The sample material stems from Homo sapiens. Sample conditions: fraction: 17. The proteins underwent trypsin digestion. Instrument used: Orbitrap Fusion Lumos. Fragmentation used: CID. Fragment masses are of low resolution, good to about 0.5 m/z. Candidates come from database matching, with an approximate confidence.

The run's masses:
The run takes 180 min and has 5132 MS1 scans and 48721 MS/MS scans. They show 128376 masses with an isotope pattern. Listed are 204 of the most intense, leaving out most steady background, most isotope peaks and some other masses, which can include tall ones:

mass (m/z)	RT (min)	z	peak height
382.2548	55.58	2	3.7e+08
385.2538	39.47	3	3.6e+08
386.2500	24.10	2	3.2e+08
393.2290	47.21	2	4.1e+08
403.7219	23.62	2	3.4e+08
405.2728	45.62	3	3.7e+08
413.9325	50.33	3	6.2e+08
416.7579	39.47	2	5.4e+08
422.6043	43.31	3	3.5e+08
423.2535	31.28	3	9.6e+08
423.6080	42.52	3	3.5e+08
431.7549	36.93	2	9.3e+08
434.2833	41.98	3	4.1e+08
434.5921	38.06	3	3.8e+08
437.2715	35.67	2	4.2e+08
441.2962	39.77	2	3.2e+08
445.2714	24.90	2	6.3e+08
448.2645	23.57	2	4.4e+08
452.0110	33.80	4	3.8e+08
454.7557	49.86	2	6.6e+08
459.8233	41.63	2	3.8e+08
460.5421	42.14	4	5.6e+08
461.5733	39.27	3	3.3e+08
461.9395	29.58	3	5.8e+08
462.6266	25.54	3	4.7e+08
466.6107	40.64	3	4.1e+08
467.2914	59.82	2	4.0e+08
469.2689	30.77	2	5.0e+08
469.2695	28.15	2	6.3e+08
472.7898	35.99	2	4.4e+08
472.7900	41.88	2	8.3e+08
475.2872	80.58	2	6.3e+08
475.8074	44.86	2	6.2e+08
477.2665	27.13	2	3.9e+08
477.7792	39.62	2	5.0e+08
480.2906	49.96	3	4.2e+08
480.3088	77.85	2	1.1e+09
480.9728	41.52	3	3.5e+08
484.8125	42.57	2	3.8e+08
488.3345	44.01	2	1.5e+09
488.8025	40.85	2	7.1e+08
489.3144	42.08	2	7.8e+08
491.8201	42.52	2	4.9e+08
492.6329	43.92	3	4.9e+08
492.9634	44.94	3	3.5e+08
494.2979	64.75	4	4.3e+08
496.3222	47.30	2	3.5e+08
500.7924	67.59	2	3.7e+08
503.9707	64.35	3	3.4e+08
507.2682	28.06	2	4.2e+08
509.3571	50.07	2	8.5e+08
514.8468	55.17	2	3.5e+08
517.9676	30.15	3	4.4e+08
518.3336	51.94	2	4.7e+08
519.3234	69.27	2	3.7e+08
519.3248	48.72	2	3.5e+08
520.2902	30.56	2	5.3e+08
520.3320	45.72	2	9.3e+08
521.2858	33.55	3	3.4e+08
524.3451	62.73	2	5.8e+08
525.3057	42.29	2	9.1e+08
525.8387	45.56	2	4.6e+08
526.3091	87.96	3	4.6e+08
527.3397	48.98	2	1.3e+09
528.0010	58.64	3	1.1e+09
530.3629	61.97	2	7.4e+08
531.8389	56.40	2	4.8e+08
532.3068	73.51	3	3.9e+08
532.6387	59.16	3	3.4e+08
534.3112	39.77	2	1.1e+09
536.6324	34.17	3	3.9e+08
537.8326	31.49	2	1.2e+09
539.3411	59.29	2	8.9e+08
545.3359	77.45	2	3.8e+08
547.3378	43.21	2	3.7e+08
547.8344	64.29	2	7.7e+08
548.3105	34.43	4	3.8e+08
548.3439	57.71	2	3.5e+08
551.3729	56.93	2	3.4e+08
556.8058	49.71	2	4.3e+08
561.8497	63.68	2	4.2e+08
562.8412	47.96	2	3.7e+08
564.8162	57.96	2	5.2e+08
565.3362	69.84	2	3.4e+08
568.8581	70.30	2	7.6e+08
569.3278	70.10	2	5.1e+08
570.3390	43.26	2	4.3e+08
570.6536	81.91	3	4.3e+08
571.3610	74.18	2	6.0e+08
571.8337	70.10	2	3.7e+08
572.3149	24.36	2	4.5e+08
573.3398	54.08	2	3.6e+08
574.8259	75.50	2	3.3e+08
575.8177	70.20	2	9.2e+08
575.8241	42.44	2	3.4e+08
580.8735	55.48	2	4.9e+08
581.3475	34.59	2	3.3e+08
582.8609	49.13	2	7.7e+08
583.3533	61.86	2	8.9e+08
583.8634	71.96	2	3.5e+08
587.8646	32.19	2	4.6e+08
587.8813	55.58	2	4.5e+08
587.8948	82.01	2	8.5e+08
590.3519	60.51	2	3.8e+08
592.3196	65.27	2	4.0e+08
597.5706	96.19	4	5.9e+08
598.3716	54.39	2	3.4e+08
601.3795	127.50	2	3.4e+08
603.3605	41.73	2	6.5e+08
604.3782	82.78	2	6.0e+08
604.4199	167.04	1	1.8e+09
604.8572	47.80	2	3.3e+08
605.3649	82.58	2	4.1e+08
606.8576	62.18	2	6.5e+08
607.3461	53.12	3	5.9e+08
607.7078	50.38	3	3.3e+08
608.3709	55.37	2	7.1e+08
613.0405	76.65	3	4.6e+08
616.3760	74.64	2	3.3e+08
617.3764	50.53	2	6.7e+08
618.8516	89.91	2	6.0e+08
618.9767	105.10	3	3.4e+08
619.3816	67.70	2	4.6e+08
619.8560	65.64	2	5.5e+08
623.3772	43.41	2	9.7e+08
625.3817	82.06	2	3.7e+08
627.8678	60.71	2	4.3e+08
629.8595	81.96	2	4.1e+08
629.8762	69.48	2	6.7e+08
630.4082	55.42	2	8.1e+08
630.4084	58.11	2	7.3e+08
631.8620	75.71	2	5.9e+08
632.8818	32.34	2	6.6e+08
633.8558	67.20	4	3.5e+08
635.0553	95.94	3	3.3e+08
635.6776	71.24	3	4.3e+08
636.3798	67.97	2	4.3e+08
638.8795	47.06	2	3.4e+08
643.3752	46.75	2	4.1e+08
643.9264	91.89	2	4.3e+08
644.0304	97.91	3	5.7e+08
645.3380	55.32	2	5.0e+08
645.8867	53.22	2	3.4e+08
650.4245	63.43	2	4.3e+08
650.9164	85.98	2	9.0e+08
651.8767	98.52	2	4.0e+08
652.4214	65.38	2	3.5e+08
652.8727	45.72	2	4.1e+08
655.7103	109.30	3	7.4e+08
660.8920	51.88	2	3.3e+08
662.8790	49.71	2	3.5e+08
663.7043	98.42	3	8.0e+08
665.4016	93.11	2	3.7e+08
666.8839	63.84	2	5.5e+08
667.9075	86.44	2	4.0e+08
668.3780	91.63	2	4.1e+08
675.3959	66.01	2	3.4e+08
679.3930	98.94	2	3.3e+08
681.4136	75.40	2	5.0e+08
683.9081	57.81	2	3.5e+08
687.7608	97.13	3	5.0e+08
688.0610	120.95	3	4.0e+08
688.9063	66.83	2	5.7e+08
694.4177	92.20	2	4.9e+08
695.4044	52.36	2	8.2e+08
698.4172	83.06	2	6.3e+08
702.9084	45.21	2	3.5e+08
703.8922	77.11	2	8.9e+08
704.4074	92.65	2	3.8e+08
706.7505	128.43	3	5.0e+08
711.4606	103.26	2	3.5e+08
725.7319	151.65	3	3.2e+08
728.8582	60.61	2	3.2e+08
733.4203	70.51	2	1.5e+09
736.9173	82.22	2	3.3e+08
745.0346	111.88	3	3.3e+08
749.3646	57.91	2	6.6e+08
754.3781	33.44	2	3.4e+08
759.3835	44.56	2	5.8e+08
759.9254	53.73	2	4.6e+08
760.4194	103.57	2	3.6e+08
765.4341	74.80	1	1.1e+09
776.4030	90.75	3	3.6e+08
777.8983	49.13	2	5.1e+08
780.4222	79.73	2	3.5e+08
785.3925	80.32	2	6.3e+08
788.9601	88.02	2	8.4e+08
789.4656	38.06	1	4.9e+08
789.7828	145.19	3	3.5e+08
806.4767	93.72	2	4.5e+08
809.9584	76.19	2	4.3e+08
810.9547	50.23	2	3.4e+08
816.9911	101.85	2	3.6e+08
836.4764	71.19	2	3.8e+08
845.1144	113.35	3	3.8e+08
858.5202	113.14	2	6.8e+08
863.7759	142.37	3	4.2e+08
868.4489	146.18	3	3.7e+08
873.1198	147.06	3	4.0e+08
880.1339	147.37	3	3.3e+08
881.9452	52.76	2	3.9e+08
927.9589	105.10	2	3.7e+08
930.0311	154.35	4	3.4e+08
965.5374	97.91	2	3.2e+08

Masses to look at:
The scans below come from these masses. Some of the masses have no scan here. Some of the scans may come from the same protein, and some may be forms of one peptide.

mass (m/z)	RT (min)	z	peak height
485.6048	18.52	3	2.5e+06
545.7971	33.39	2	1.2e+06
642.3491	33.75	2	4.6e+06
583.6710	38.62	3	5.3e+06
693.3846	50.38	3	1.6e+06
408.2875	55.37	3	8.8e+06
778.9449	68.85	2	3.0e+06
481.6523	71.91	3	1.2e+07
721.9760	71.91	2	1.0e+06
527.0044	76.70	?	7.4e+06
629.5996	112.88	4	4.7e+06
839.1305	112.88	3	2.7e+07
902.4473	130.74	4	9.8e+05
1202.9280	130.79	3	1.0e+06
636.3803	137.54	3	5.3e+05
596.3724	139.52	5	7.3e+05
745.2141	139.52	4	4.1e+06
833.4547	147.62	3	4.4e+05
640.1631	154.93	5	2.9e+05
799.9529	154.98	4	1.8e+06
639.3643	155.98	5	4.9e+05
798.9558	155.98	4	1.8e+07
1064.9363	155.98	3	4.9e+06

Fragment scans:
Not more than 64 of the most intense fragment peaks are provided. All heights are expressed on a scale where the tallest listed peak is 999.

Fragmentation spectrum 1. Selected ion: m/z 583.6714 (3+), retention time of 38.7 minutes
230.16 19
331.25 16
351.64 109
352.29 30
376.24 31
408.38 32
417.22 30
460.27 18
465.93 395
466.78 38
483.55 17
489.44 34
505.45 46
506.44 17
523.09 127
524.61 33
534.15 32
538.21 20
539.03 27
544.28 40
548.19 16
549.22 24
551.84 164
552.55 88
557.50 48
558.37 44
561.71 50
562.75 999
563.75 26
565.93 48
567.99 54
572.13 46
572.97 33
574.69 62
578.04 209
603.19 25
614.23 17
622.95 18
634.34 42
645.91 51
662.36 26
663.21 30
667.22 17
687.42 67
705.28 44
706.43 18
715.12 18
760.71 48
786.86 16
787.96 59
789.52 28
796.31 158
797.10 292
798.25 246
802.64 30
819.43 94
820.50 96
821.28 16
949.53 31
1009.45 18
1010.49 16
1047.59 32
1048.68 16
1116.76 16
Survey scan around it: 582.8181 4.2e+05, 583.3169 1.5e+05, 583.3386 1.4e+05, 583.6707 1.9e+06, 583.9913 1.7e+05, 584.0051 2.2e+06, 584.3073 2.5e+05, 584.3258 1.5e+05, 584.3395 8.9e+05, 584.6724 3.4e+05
Likeliest peptide: (tmt)-K(tmt)DLDNAEEK(tmt), 0.99
Peak assignments: 376.24 is y1, 505.45 is y2, 634.34 is y3, 705.28 is y4, 819.43 is y5, 1047.59 is y7, 351.64 is b2^2, 408.38 is b3^2, 465.93 is b4^2, 523.09 is b5^2, 578.04 is parent-H2O^3, 506.44 is y2 iso1, 706.43 is y4 iso1, 1048.68 is y7 iso1

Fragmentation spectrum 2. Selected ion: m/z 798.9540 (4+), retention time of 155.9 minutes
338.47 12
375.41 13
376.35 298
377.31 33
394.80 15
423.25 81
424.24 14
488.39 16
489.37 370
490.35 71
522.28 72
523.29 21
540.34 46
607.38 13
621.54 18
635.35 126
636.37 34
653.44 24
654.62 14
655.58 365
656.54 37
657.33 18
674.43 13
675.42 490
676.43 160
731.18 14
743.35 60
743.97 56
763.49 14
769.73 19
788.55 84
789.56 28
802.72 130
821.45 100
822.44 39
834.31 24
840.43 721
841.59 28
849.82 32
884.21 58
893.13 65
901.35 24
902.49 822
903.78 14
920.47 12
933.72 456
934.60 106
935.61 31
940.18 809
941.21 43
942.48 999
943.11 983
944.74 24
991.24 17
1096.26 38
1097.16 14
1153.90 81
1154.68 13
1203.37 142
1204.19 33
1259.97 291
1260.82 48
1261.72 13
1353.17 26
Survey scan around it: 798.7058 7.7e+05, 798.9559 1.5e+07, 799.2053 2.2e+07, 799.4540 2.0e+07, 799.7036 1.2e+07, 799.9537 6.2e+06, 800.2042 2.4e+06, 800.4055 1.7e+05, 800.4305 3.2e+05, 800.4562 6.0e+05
Likeliest peptide: (tmt)-VQSLVDTIREDPDSVPPIDVLWIK(tmt), 0.99
Peak assignments: 376.35 is y1, 489.37 is y2, 675.42 is y3, 788.55 is y4, 655.58 is y9^2, 743.35 is b11^2, 893.13 is b14^2, 942.48 is b15^2, 1096.26 is b18^2, 1153.90 is b19^2, 1203.37 is b20^2, 933.72 is b15-H2O^2, 1259.97 is b21^2 or y20-H2O^2, 377.31 is y1 iso1, 490.35 is y2 iso1, 676.43 is y3 iso1, 789.56 is y4 iso1

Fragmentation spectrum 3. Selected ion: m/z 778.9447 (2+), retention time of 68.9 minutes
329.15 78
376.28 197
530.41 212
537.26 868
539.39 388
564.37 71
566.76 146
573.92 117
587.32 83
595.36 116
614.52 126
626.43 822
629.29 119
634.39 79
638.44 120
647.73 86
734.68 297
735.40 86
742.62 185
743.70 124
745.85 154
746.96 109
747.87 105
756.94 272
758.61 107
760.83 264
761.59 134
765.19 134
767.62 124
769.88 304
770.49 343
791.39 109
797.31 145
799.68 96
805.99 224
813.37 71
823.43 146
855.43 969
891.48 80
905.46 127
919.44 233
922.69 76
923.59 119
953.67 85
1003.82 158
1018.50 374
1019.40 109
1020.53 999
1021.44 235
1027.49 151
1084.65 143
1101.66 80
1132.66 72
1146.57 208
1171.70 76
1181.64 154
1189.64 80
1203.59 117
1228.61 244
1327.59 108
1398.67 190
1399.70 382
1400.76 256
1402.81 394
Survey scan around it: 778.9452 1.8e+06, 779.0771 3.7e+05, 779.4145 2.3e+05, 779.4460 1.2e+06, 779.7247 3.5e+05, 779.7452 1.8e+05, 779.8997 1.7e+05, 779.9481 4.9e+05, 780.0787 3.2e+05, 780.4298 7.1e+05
Likeliest peptide: (tmt)-VGSGGFGQVYK(tmt), 0.99
Peak assignments: 376.28 is y1, 539.39 is y2, 638.44 is y3, 823.43 is y5, 1027.49 is y7, 1084.65 is y8, 1171.70 is y9, 1228.61 is y10, 329.15 is b1, 530.41 is b4, 587.32 is b5, 791.39 is b7, 919.44 is b8, 1018.50 is b9, 1181.64 is b10, 891.48 is a8, 769.88 is parent-H2O^2, 1019.40 is b9 iso1

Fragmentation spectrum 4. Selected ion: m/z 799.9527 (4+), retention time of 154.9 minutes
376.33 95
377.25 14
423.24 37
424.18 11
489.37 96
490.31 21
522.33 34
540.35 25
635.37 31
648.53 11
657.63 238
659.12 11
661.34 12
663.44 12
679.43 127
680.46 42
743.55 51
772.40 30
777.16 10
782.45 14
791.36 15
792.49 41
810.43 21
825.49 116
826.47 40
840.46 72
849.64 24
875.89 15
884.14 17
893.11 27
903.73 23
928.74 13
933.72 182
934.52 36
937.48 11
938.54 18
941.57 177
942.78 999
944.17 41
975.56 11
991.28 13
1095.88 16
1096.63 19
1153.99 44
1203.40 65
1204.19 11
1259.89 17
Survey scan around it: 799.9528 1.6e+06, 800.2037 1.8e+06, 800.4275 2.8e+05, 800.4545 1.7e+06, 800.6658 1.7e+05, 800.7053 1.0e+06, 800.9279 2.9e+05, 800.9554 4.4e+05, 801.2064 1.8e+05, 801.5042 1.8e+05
Against scan 2, this peptide measures about 3.99 Da heavier. Recurring here: scan 2's b11^2, b14^2, b15^2, b20^2, y1 and y2. Moved by the same mass, divided by the ion's charge: scan 2's y3 to 679.43, y4 to 792.49, y9^2 to 657.63.
Likeliest peptide: (tmt)-VQSLVDTIREDPDSVPPIDVLW(kyn)IK(tmt), 0.90
Peak assignments: 376.33 is y1, 489.37 is y2, 679.43 is y3, 792.49 is y4, 657.63 is y9^2, 743.55 is b11^2, 849.64 is b13^2, 893.11 is b14^2, 942.78 is b15^2, 1203.40 is b20^2, 840.46 is b13-H2O^2, 933.72 is b15-H2O^2, 377.25 is y1 iso1, 490.31 is y2 iso1, 680.46 is y3 iso1

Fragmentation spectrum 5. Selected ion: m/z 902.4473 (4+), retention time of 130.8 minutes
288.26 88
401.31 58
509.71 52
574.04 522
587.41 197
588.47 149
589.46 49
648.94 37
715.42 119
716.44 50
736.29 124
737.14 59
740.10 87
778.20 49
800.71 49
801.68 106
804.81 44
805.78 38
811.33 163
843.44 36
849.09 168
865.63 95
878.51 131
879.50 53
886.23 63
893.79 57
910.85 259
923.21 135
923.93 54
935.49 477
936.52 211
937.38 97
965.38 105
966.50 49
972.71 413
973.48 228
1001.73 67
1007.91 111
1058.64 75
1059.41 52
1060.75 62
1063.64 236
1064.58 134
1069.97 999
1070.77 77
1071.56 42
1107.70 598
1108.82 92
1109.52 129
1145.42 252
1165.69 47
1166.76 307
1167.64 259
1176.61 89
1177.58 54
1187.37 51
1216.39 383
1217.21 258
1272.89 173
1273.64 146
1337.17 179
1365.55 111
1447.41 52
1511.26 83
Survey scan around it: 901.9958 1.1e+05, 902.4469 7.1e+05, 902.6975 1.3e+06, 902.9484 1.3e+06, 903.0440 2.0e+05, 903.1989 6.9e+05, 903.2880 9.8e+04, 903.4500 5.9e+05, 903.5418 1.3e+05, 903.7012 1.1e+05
Likeliest peptide: (tmt)-DGEEK(tmt)EPPMEEDVGDTDVLQGYQWLLR, 0.99
Peak assignments: 288.26 is y2, 401.31 is y3, 587.41 is y4, 715.42 is y5, 878.51 is y6, 935.49 is y7, 1063.64 is y8, 1176.61 is y9, 574.04 is b6^2, 736.29 is b9^2, 865.63 is b11^2, 923.21 is b12^2, 972.71 is b13^2, 1058.64 is b15^2, 1166.76 is b17^2, 1216.39 is b18^2, 1272.89 is b19^2, 1365.55 is b21^2, 716.44 is y5 iso1, 879.50 is y6 iso1, 936.52 is y7 iso1, 1064.58 is y8 iso1, 1177.58 is y9 iso1

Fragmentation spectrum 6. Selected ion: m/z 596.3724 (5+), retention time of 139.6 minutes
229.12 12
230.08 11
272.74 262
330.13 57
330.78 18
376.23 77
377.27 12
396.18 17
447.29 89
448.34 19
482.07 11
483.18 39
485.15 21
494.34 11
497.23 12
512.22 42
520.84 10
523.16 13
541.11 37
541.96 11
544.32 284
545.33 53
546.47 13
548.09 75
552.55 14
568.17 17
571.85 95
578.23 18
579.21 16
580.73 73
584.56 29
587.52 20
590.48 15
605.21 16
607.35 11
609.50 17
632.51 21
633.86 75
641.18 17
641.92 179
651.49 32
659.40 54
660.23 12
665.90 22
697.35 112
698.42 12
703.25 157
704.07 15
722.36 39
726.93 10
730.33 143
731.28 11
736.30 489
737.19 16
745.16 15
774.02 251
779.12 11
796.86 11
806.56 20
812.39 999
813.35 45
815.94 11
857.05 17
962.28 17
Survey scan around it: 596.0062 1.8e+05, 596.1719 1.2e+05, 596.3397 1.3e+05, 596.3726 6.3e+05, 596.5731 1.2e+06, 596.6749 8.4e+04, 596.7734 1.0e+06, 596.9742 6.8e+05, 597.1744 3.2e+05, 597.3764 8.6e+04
Likeliest peptide: (tmt)-IAAVHNVPLSVLIRPLPSVLDPAK(tmt), 0.99
Peak assignments: 376.23 is y1, 447.29 is y2, 544.32 is y3, 272.74 is y3^2, 659.40 is y4, 330.13 is y4^2, 665.90 is b11^2, 722.36 is b12^2, 571.85 is b14^3, 641.92 is b16^3, 703.25 is b18^3, 736.30 is b19^3, 774.02 is b20^3, 812.39 is b21^3, 377.27 is y1 iso1, 448.34 is y2 iso1, 545.33 is y3 iso1, 660.23 is y4 iso1

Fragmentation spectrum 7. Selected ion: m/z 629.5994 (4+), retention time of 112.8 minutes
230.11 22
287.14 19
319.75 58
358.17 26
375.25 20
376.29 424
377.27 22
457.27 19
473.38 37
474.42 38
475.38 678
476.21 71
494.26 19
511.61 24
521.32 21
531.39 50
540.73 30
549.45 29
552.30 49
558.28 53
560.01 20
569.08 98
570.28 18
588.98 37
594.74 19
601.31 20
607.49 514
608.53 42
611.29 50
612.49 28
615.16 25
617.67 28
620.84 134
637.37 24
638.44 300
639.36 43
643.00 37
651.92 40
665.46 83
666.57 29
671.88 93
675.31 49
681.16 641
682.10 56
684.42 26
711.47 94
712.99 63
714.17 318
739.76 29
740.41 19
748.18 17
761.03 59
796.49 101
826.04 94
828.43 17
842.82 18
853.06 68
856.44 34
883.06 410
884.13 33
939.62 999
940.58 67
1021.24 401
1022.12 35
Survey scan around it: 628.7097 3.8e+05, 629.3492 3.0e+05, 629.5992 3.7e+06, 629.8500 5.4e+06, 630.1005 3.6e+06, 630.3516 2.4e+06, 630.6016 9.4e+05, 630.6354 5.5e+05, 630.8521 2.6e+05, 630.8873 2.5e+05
Likeliest peptide: (ac)-MLAVHFDK(tmt)PGGPENLYVK(tmt), 0.99
Peak assignments: 376.29 is y1, 475.38 is y2, 638.44 is y3, 651.92 is y10^2, 287.14 is b2, 358.17 is b3, 856.44 is b7, 607.49 is b8^2, 684.42 is b10^2, 712.99 is b11^2, 826.04 is b13^2, 883.06 is b14^2, 939.62 is b15^2, 1021.24 is b16^2, 681.16 is b16^3, 714.17 is b17^3, 620.84 is b15-H2O^3, 377.27 is y1 iso1, 476.21 is y2 iso1, 639.36 is y3 iso1

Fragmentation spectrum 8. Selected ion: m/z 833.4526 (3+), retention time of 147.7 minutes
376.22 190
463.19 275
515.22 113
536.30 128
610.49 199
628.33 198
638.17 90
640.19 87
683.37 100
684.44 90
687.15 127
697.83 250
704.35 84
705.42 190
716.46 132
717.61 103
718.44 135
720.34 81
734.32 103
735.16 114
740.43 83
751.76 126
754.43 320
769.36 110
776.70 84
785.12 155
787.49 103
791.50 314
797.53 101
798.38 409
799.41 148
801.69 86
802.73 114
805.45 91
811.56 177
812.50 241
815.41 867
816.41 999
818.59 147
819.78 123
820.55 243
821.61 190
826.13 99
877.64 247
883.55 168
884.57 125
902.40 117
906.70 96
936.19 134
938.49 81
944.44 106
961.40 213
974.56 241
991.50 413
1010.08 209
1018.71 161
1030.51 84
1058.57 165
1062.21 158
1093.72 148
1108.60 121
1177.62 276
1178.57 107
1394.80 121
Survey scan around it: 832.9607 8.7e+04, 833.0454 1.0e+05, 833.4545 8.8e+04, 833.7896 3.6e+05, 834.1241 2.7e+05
Likeliest peptide: (tmt)-WVLYGLM(ox)GGGDINGPLFSK(tmt), 0.99
Peak assignments: 376.22 is y1, 463.19 is y2, 820.55 is y5, 877.64 is y6, 991.50 is y7, 769.36 is y13^2, 826.13 is y14^2, 515.22 is b2, 628.33 is b3, 791.50 is b4, 961.40 is b6, 1108.60 is b7, 640.19 is b10^2, 1394.80 is b11, 697.83 is b11^2, 754.43 is b12^2, 811.56 is b13^2, 1018.71 is b17^2, 1062.21 is b18^2, 705.42 is y4-H2O, 974.56 is y7-NH3, 610.49 is y9^2 or y3, 936.19 is y16^2 or b16-H2O^2

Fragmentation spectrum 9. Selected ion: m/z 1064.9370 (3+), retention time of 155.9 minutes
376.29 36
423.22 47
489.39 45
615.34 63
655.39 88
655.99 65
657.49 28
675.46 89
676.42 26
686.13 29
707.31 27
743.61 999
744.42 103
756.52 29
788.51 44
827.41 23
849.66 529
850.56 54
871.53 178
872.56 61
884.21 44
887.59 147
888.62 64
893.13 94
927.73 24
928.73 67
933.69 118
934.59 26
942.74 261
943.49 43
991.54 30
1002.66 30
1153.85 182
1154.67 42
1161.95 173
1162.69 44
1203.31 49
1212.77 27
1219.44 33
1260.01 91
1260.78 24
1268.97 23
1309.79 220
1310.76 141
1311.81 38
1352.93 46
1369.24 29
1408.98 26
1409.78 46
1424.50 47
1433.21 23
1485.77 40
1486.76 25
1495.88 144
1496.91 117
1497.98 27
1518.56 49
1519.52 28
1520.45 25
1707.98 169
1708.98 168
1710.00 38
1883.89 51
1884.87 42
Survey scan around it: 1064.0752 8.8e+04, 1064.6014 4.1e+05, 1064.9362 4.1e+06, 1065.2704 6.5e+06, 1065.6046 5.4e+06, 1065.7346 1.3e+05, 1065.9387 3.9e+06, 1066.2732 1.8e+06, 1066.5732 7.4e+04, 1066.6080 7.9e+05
The same neutral mass as scan 2, in a different charge state and at about the same time. Recurring here: that scan's b15^2, b19^2, b20^2, y1, y2, y3, y4 and y9^2.
Likeliest peptide: (tmt)-VQSLVDTIREDPDSVPPIDVLWIK(tmt), 0.99
Peak assignments: 376.29 is y1, 489.39 is y2, 675.46 is y3, 788.51 is y4, 887.59 is y5, 1002.66 is y6, 1212.77 is y8, 1309.79 is y9, 655.39 is y9^2, 1408.98 is y10, 1495.88 is y11, 1707.98 is y13, 1161.95 is y18^2, 1219.44 is y19^2, 1268.97 is y20^2, 1369.24 is y22^2, 756.52 is b5, 871.53 is b6, 686.13 is b10^2, 1485.77 is b11, 743.61 is b11^2, 849.66 is b13^2, 893.13 is b14^2, 1883.89 is b15, 942.74 is b15^2, 1153.85 is b19^2, 1203.31 is b20^2, 933.69 is b15-H2O^2, 1260.01 is b21^2 or y20-H2O^2, 676.42 is y3 iso1, 872.56 is b6 iso1, 888.62 is y5 iso1, 1310.76 is y9 iso1, 1486.76 is b11 iso1, 1496.91 is y11 iso1, 1708.98 is y13 iso1, 1884.87 is b15 iso1

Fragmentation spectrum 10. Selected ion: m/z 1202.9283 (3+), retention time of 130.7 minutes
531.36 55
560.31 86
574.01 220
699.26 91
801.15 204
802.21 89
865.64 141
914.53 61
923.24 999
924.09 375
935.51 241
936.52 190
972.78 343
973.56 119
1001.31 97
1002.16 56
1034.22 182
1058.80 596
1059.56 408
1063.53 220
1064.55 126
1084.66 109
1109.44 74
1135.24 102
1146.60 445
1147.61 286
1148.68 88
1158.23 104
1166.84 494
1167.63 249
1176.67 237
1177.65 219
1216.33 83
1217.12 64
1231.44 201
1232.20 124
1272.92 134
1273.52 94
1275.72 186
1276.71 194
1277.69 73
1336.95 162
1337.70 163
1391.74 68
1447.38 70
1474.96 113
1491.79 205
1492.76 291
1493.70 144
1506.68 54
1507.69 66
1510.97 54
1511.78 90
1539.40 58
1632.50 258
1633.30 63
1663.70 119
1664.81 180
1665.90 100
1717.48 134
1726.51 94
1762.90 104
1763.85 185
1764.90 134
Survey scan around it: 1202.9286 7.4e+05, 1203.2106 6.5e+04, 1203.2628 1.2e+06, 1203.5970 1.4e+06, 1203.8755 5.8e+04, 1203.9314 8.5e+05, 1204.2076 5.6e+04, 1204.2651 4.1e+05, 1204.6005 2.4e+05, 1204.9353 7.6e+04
Same neutral mass as scan 5, in a different charge state and at about the same time. The peaks in common include that scan's b13^2, b15^2, b17^2, b18^2, b19^2, y7, y8 and y9.
Likeliest peptide: (tmt)-DGEEK(tmt)EPPMEEDVGDTDVLQGYQWLLR, 0.99
Peak assignments: 935.51 is y7, 1063.53 is y8, 1176.67 is y9, 1275.72 is y10, 1491.79 is y12, 1663.70 is y14, 1762.90 is y15, 1231.44 is y21^2, 531.36 is b3, 1146.60 is b6, 574.01 is b6^2, 801.15 is b10^2, 865.64 is b11^2, 923.24 is b12^2, 972.78 is b13^2, 1001.31 is b14^2, 1058.80 is b15^2, 1109.44 is b16^2, 1166.84 is b17^2, 1216.33 is b18^2, 1272.92 is b19^2, 1336.95 is b20^2, 1510.97 is b23^2, 1064.55 is y8 iso1, 1147.61 is b6 iso1, 1177.65 is y9 iso1

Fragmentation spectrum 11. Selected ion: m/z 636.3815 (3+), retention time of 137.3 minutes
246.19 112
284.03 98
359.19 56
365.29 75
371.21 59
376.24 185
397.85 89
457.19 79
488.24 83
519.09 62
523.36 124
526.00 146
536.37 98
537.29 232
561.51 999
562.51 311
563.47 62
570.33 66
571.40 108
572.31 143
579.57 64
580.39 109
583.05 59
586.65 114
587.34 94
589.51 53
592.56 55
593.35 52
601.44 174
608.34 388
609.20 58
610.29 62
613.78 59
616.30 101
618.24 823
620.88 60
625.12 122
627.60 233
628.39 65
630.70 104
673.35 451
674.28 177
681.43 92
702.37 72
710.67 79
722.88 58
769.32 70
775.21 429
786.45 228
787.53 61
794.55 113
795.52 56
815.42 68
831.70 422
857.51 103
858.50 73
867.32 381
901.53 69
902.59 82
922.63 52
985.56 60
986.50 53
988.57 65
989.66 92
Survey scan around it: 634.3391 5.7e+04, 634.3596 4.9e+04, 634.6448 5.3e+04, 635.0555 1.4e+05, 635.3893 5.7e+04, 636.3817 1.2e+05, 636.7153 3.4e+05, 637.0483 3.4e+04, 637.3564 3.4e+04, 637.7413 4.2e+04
Likeliest peptide: (tmt)-PVALALQQALGQELAR, 0.99
Peak assignments: 246.19 is y2, 359.19 is y3, 488.24 is y4, 616.30 is y5, 673.35 is y6, 786.45 is y7, 857.51 is y8, 985.56 is y9, 613.78 is y11^2, 610.29 is b4, 681.43 is b5, 794.55 is b6, 922.63 is b7, 526.00 is b8^2, 561.51 is b9^2, 618.24 is b10^2, 775.21 is b13^2, 831.70 is b14^2, 867.32 is b15^2, 630.70 is parent-H2O^3, 674.28 is y6 iso1, 787.53 is y7 iso1, 795.52 is b6 iso1, 858.50 is y8 iso1

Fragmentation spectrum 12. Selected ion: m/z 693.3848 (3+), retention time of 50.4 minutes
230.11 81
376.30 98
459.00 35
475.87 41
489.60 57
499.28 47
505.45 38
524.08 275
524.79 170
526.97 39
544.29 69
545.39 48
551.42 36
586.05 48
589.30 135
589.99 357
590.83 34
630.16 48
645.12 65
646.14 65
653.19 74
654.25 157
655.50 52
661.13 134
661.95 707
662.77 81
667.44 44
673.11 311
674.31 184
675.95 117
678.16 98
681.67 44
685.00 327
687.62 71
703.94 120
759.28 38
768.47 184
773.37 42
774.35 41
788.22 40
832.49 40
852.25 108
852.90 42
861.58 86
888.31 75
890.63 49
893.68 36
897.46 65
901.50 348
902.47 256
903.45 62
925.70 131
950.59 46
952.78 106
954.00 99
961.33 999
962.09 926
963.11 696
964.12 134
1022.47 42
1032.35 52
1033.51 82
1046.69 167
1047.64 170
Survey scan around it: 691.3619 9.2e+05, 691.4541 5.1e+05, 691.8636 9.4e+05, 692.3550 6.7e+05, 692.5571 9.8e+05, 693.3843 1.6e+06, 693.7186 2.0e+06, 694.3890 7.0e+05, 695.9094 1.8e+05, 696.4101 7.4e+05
Likeliest peptide: (tmt)-GQEEVEMPSK(tmt)EK(tmt), 0.99
Peak assignments: 376.30 is y1, 505.45 is y2, 1046.69 is y5, 524.08 is y5^2, 589.30 is y6^2, 654.25 is y7^2, 832.49 is y10^2, 544.29 is b3, 673.11 is b4, 901.50 is b6, 852.25 is b11^2, 902.47 is b6 iso1

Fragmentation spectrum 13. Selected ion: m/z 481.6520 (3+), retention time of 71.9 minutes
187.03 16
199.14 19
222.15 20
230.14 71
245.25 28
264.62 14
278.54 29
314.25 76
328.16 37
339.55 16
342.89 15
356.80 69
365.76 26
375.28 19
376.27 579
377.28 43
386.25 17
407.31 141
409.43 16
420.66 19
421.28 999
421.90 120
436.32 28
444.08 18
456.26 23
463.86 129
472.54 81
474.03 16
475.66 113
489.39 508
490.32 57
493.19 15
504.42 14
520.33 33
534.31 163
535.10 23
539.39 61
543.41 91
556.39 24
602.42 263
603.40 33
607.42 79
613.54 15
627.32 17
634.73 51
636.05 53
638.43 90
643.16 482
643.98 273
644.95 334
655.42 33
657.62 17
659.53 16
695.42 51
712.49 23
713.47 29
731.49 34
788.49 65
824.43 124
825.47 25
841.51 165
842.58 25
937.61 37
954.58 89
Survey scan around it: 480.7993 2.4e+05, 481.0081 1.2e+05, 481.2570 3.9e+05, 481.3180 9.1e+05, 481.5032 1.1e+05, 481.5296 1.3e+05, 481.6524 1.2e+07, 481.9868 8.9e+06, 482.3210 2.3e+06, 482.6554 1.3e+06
Likeliest peptide: (tmt)-LGRGVELIK(tmt), 0.98
Peak assignments: 376.27 is y1, 489.39 is y2, 245.25 is y2^2, 602.42 is y3, 731.49 is y4, 556.39 is b3, 712.49 is b5, 356.80 is b5^2, 841.51 is b6, 421.28 is b6^2, 954.58 is b7, 534.31 is b8^2, 713.47 is y4-H2O, 539.39 is b3-NH3, 695.42 is b5-NH3, 824.43 is b6-NH3, 475.66 is parent-H2O^3, 377.28 is y1 iso1, 490.32 is y2 iso1, 603.40 is y3 iso1, 825.47 is b6-NH3 iso1, 842.58 is b6 iso1

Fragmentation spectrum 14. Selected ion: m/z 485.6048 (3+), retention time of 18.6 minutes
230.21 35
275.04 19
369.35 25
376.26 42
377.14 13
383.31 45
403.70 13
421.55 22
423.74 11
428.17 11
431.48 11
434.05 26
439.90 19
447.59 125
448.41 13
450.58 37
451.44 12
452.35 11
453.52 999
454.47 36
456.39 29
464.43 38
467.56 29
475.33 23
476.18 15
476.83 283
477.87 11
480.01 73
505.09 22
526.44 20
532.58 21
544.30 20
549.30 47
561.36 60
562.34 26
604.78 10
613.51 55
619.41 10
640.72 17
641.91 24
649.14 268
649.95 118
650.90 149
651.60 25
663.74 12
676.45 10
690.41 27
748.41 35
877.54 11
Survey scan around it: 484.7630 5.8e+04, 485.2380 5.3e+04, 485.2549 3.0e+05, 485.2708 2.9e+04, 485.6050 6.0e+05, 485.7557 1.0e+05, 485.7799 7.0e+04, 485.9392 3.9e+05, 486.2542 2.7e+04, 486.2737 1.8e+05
Likeliest peptide: (tmt)-YRSEENAK(tmt), 0.99
Peak assignments: 376.26 is y1, 561.36 is y3, 690.41 is y4, 453.52 is y6^2, 549.30 is b2, 383.31 is b4^2, 447.59 is b5^2, 748.41 is b4-NH3, 377.14 is y1 iso1, 562.34 is y3 iso1

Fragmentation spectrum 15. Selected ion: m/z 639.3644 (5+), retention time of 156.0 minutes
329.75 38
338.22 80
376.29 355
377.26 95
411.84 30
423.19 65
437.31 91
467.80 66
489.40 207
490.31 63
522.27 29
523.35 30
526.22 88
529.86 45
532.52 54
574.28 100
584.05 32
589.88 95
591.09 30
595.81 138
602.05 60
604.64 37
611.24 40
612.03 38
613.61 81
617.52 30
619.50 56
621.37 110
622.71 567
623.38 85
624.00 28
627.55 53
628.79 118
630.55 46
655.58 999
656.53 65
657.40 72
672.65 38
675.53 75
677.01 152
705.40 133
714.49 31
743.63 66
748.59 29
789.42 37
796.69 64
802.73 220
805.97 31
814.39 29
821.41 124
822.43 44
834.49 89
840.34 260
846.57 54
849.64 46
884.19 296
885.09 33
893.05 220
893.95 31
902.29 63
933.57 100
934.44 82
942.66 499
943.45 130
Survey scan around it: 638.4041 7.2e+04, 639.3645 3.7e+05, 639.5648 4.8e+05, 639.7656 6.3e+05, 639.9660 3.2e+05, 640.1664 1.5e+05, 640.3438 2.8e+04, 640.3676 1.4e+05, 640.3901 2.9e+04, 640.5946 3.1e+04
The same neutral mass as scan 2, at another charge and at about the same time. Recurring here: that scan's b14^2, b15^2, y1, y2, y3 and y9^2.
Likeliest peptide: (tmt)-VQSLVDTIREDPDSVPPIDVLWIK(tmt), 0.90
Peak assignments: 376.29 is y1, 489.40 is y2, 675.53 is y3, 655.58 is y9^2, 805.97 is y12^2, 621.37 is b9^2, 849.64 is b13^2, 893.05 is b14^2, 942.66 is b15^2, 526.22 is b3-H2O, 933.57 is b15-H2O^2, 884.19 is b14-H2O^2 or y21^3, 377.26 is y1 iso1, 490.31 is y2 iso1

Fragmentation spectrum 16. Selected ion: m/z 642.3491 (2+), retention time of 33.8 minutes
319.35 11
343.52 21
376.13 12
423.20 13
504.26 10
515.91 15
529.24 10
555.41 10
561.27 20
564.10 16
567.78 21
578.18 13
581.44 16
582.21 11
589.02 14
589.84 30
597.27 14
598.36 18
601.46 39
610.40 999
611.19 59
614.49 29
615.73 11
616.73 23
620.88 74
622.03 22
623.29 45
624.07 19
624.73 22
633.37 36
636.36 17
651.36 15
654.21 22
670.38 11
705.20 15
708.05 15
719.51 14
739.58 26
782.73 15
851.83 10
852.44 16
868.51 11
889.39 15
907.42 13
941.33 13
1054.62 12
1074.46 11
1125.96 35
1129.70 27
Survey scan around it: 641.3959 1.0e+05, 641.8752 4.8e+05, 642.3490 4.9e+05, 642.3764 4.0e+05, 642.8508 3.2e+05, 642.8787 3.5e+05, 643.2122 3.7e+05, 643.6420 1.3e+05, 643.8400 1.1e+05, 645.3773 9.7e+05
Likeliest peptide: (tmt)-LSM(ox)EDSK(tmt), 0.50; alternatively (tmt)-ISDEM(ox)SK(tmt), 0.10
Peak assignments for the first candidate: 633.37 is parent-H2O^2

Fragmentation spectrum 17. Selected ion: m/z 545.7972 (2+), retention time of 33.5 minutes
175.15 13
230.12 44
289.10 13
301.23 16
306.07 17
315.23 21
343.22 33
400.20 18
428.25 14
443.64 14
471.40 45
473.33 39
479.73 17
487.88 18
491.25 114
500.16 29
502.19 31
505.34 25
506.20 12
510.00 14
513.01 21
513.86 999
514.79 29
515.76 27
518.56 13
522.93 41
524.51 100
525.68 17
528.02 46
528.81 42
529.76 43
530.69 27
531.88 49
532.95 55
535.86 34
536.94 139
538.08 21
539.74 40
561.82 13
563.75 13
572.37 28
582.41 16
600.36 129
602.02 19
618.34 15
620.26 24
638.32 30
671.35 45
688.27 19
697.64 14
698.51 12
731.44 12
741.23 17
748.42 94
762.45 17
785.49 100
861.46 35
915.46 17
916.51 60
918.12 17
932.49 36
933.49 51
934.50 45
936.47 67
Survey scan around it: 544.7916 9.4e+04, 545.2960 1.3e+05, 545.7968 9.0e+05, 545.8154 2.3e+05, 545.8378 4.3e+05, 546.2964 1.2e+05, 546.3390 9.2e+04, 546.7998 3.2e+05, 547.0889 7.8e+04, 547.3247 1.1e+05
Likeliest peptide: (tmt)-LQEANMR, 0.99
Peak assignments: 491.25 is y4, 620.26 is y5, 748.42 is y6, 343.22 is b1, 471.40 is b2, 600.36 is b3, 671.35 is b4, 785.49 is b5, 916.51 is b6, 315.23 is a1, 572.37 is a3, 536.94 is parent-H2O^2

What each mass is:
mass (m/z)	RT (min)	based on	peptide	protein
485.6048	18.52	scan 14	(tmt)-YRSEENAK(tmt)	RABGAP1
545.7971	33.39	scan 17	(tmt)-LQEANMR	RABGAP1
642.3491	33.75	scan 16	(tmt)-LSM(ox)EDSK(tmt) (only a guess)	-
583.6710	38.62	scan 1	(tmt)-K(tmt)DLDNAEEK(tmt)	RABGAP1
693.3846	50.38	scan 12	(tmt)-GQEEVEMPSK(tmt)EK(tmt)	PDCD11
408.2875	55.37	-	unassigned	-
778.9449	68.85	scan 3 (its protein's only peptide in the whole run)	(tmt)-VGSGGFGQVYK(tmt)	RIPK4 (rests on one peptide)
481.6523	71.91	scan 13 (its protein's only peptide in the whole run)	(tmt)-LGRGVELIK(tmt)	PPP1R3F (rests on one peptide)
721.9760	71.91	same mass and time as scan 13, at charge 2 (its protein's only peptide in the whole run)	(tmt)-LGRGVELIK(tmt)	PPP1R3F (rests on one peptide)
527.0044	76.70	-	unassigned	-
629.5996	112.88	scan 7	(ac)-MLAVHFDK(tmt)PGGPENLYVK(tmt)	TP53I3
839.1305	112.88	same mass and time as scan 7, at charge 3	(ac)-MLAVHFDK(tmt)PGGPENLYVK(tmt)	TP53I3
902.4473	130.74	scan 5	(tmt)-DGEEK(tmt)EPPMEEDVGDTDVLQGYQWLLR	INTS1
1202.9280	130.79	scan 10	(tmt)-DGEEK(tmt)EPPMEEDVGDTDVLQGYQWLLR	INTS1
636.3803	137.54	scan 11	(tmt)-PVALALQQALGQELAR	INTS1
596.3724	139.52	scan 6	(tmt)-IAAVHNVPLSVLIRPLPSVLDPAK(tmt)	SRXN1
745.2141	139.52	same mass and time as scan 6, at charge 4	(tmt)-IAAVHNVPLSVLIRPLPSVLDPAK(tmt)	SRXN1
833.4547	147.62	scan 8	(tmt)-WVLYGLM(ox)GGGDINGPLFSK(tmt)	TP53I3
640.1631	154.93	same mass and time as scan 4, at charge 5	(tmt)-VQSLVDTIREDPDSVPPIDVLW(kyn)IK(tmt)	SRXN1
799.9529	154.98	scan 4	(tmt)-VQSLVDTIREDPDSVPPIDVLW(kyn)IK(tmt)	SRXN1
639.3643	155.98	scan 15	(tmt)-VQSLVDTIREDPDSVPPIDVLWIK(tmt)	SRXN1
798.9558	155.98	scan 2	(tmt)-VQSLVDTIREDPDSVPPIDVLWIK(tmt)	SRXN1
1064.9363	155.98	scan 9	(tmt)-VQSLVDTIREDPDSVPPIDVLWIK(tmt)	SRXN1

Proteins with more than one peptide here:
- Scans 1, 14 and 17: 3 peptides of Rab GTPase-activating protein 1 (RABGAP1, Q9Y3P9). These scans cover residues 791-798, 845-851 and 872-880 of its 1069 residues.
- Scans 2, 4, 6, 9 and 15: 2 peptides of Sulfiredoxin-1 (SRXN1, Q9BYN0). These scans cover residues 38-85 of its 137 residues.
- Scans 5, 10 and 11: 2 peptides of Integrator complex subunit 1 (INTS1, Q8N201). These scans cover residues 1005-1031 and 1375-1390 of its 2190 residues.
- Scans 7 and 8: 2 peptides of Quinone oxidoreductase PIG3 (TP53I3, Q53FA7). These scans cover residues 1-18 and 235-253 of its 332 residues.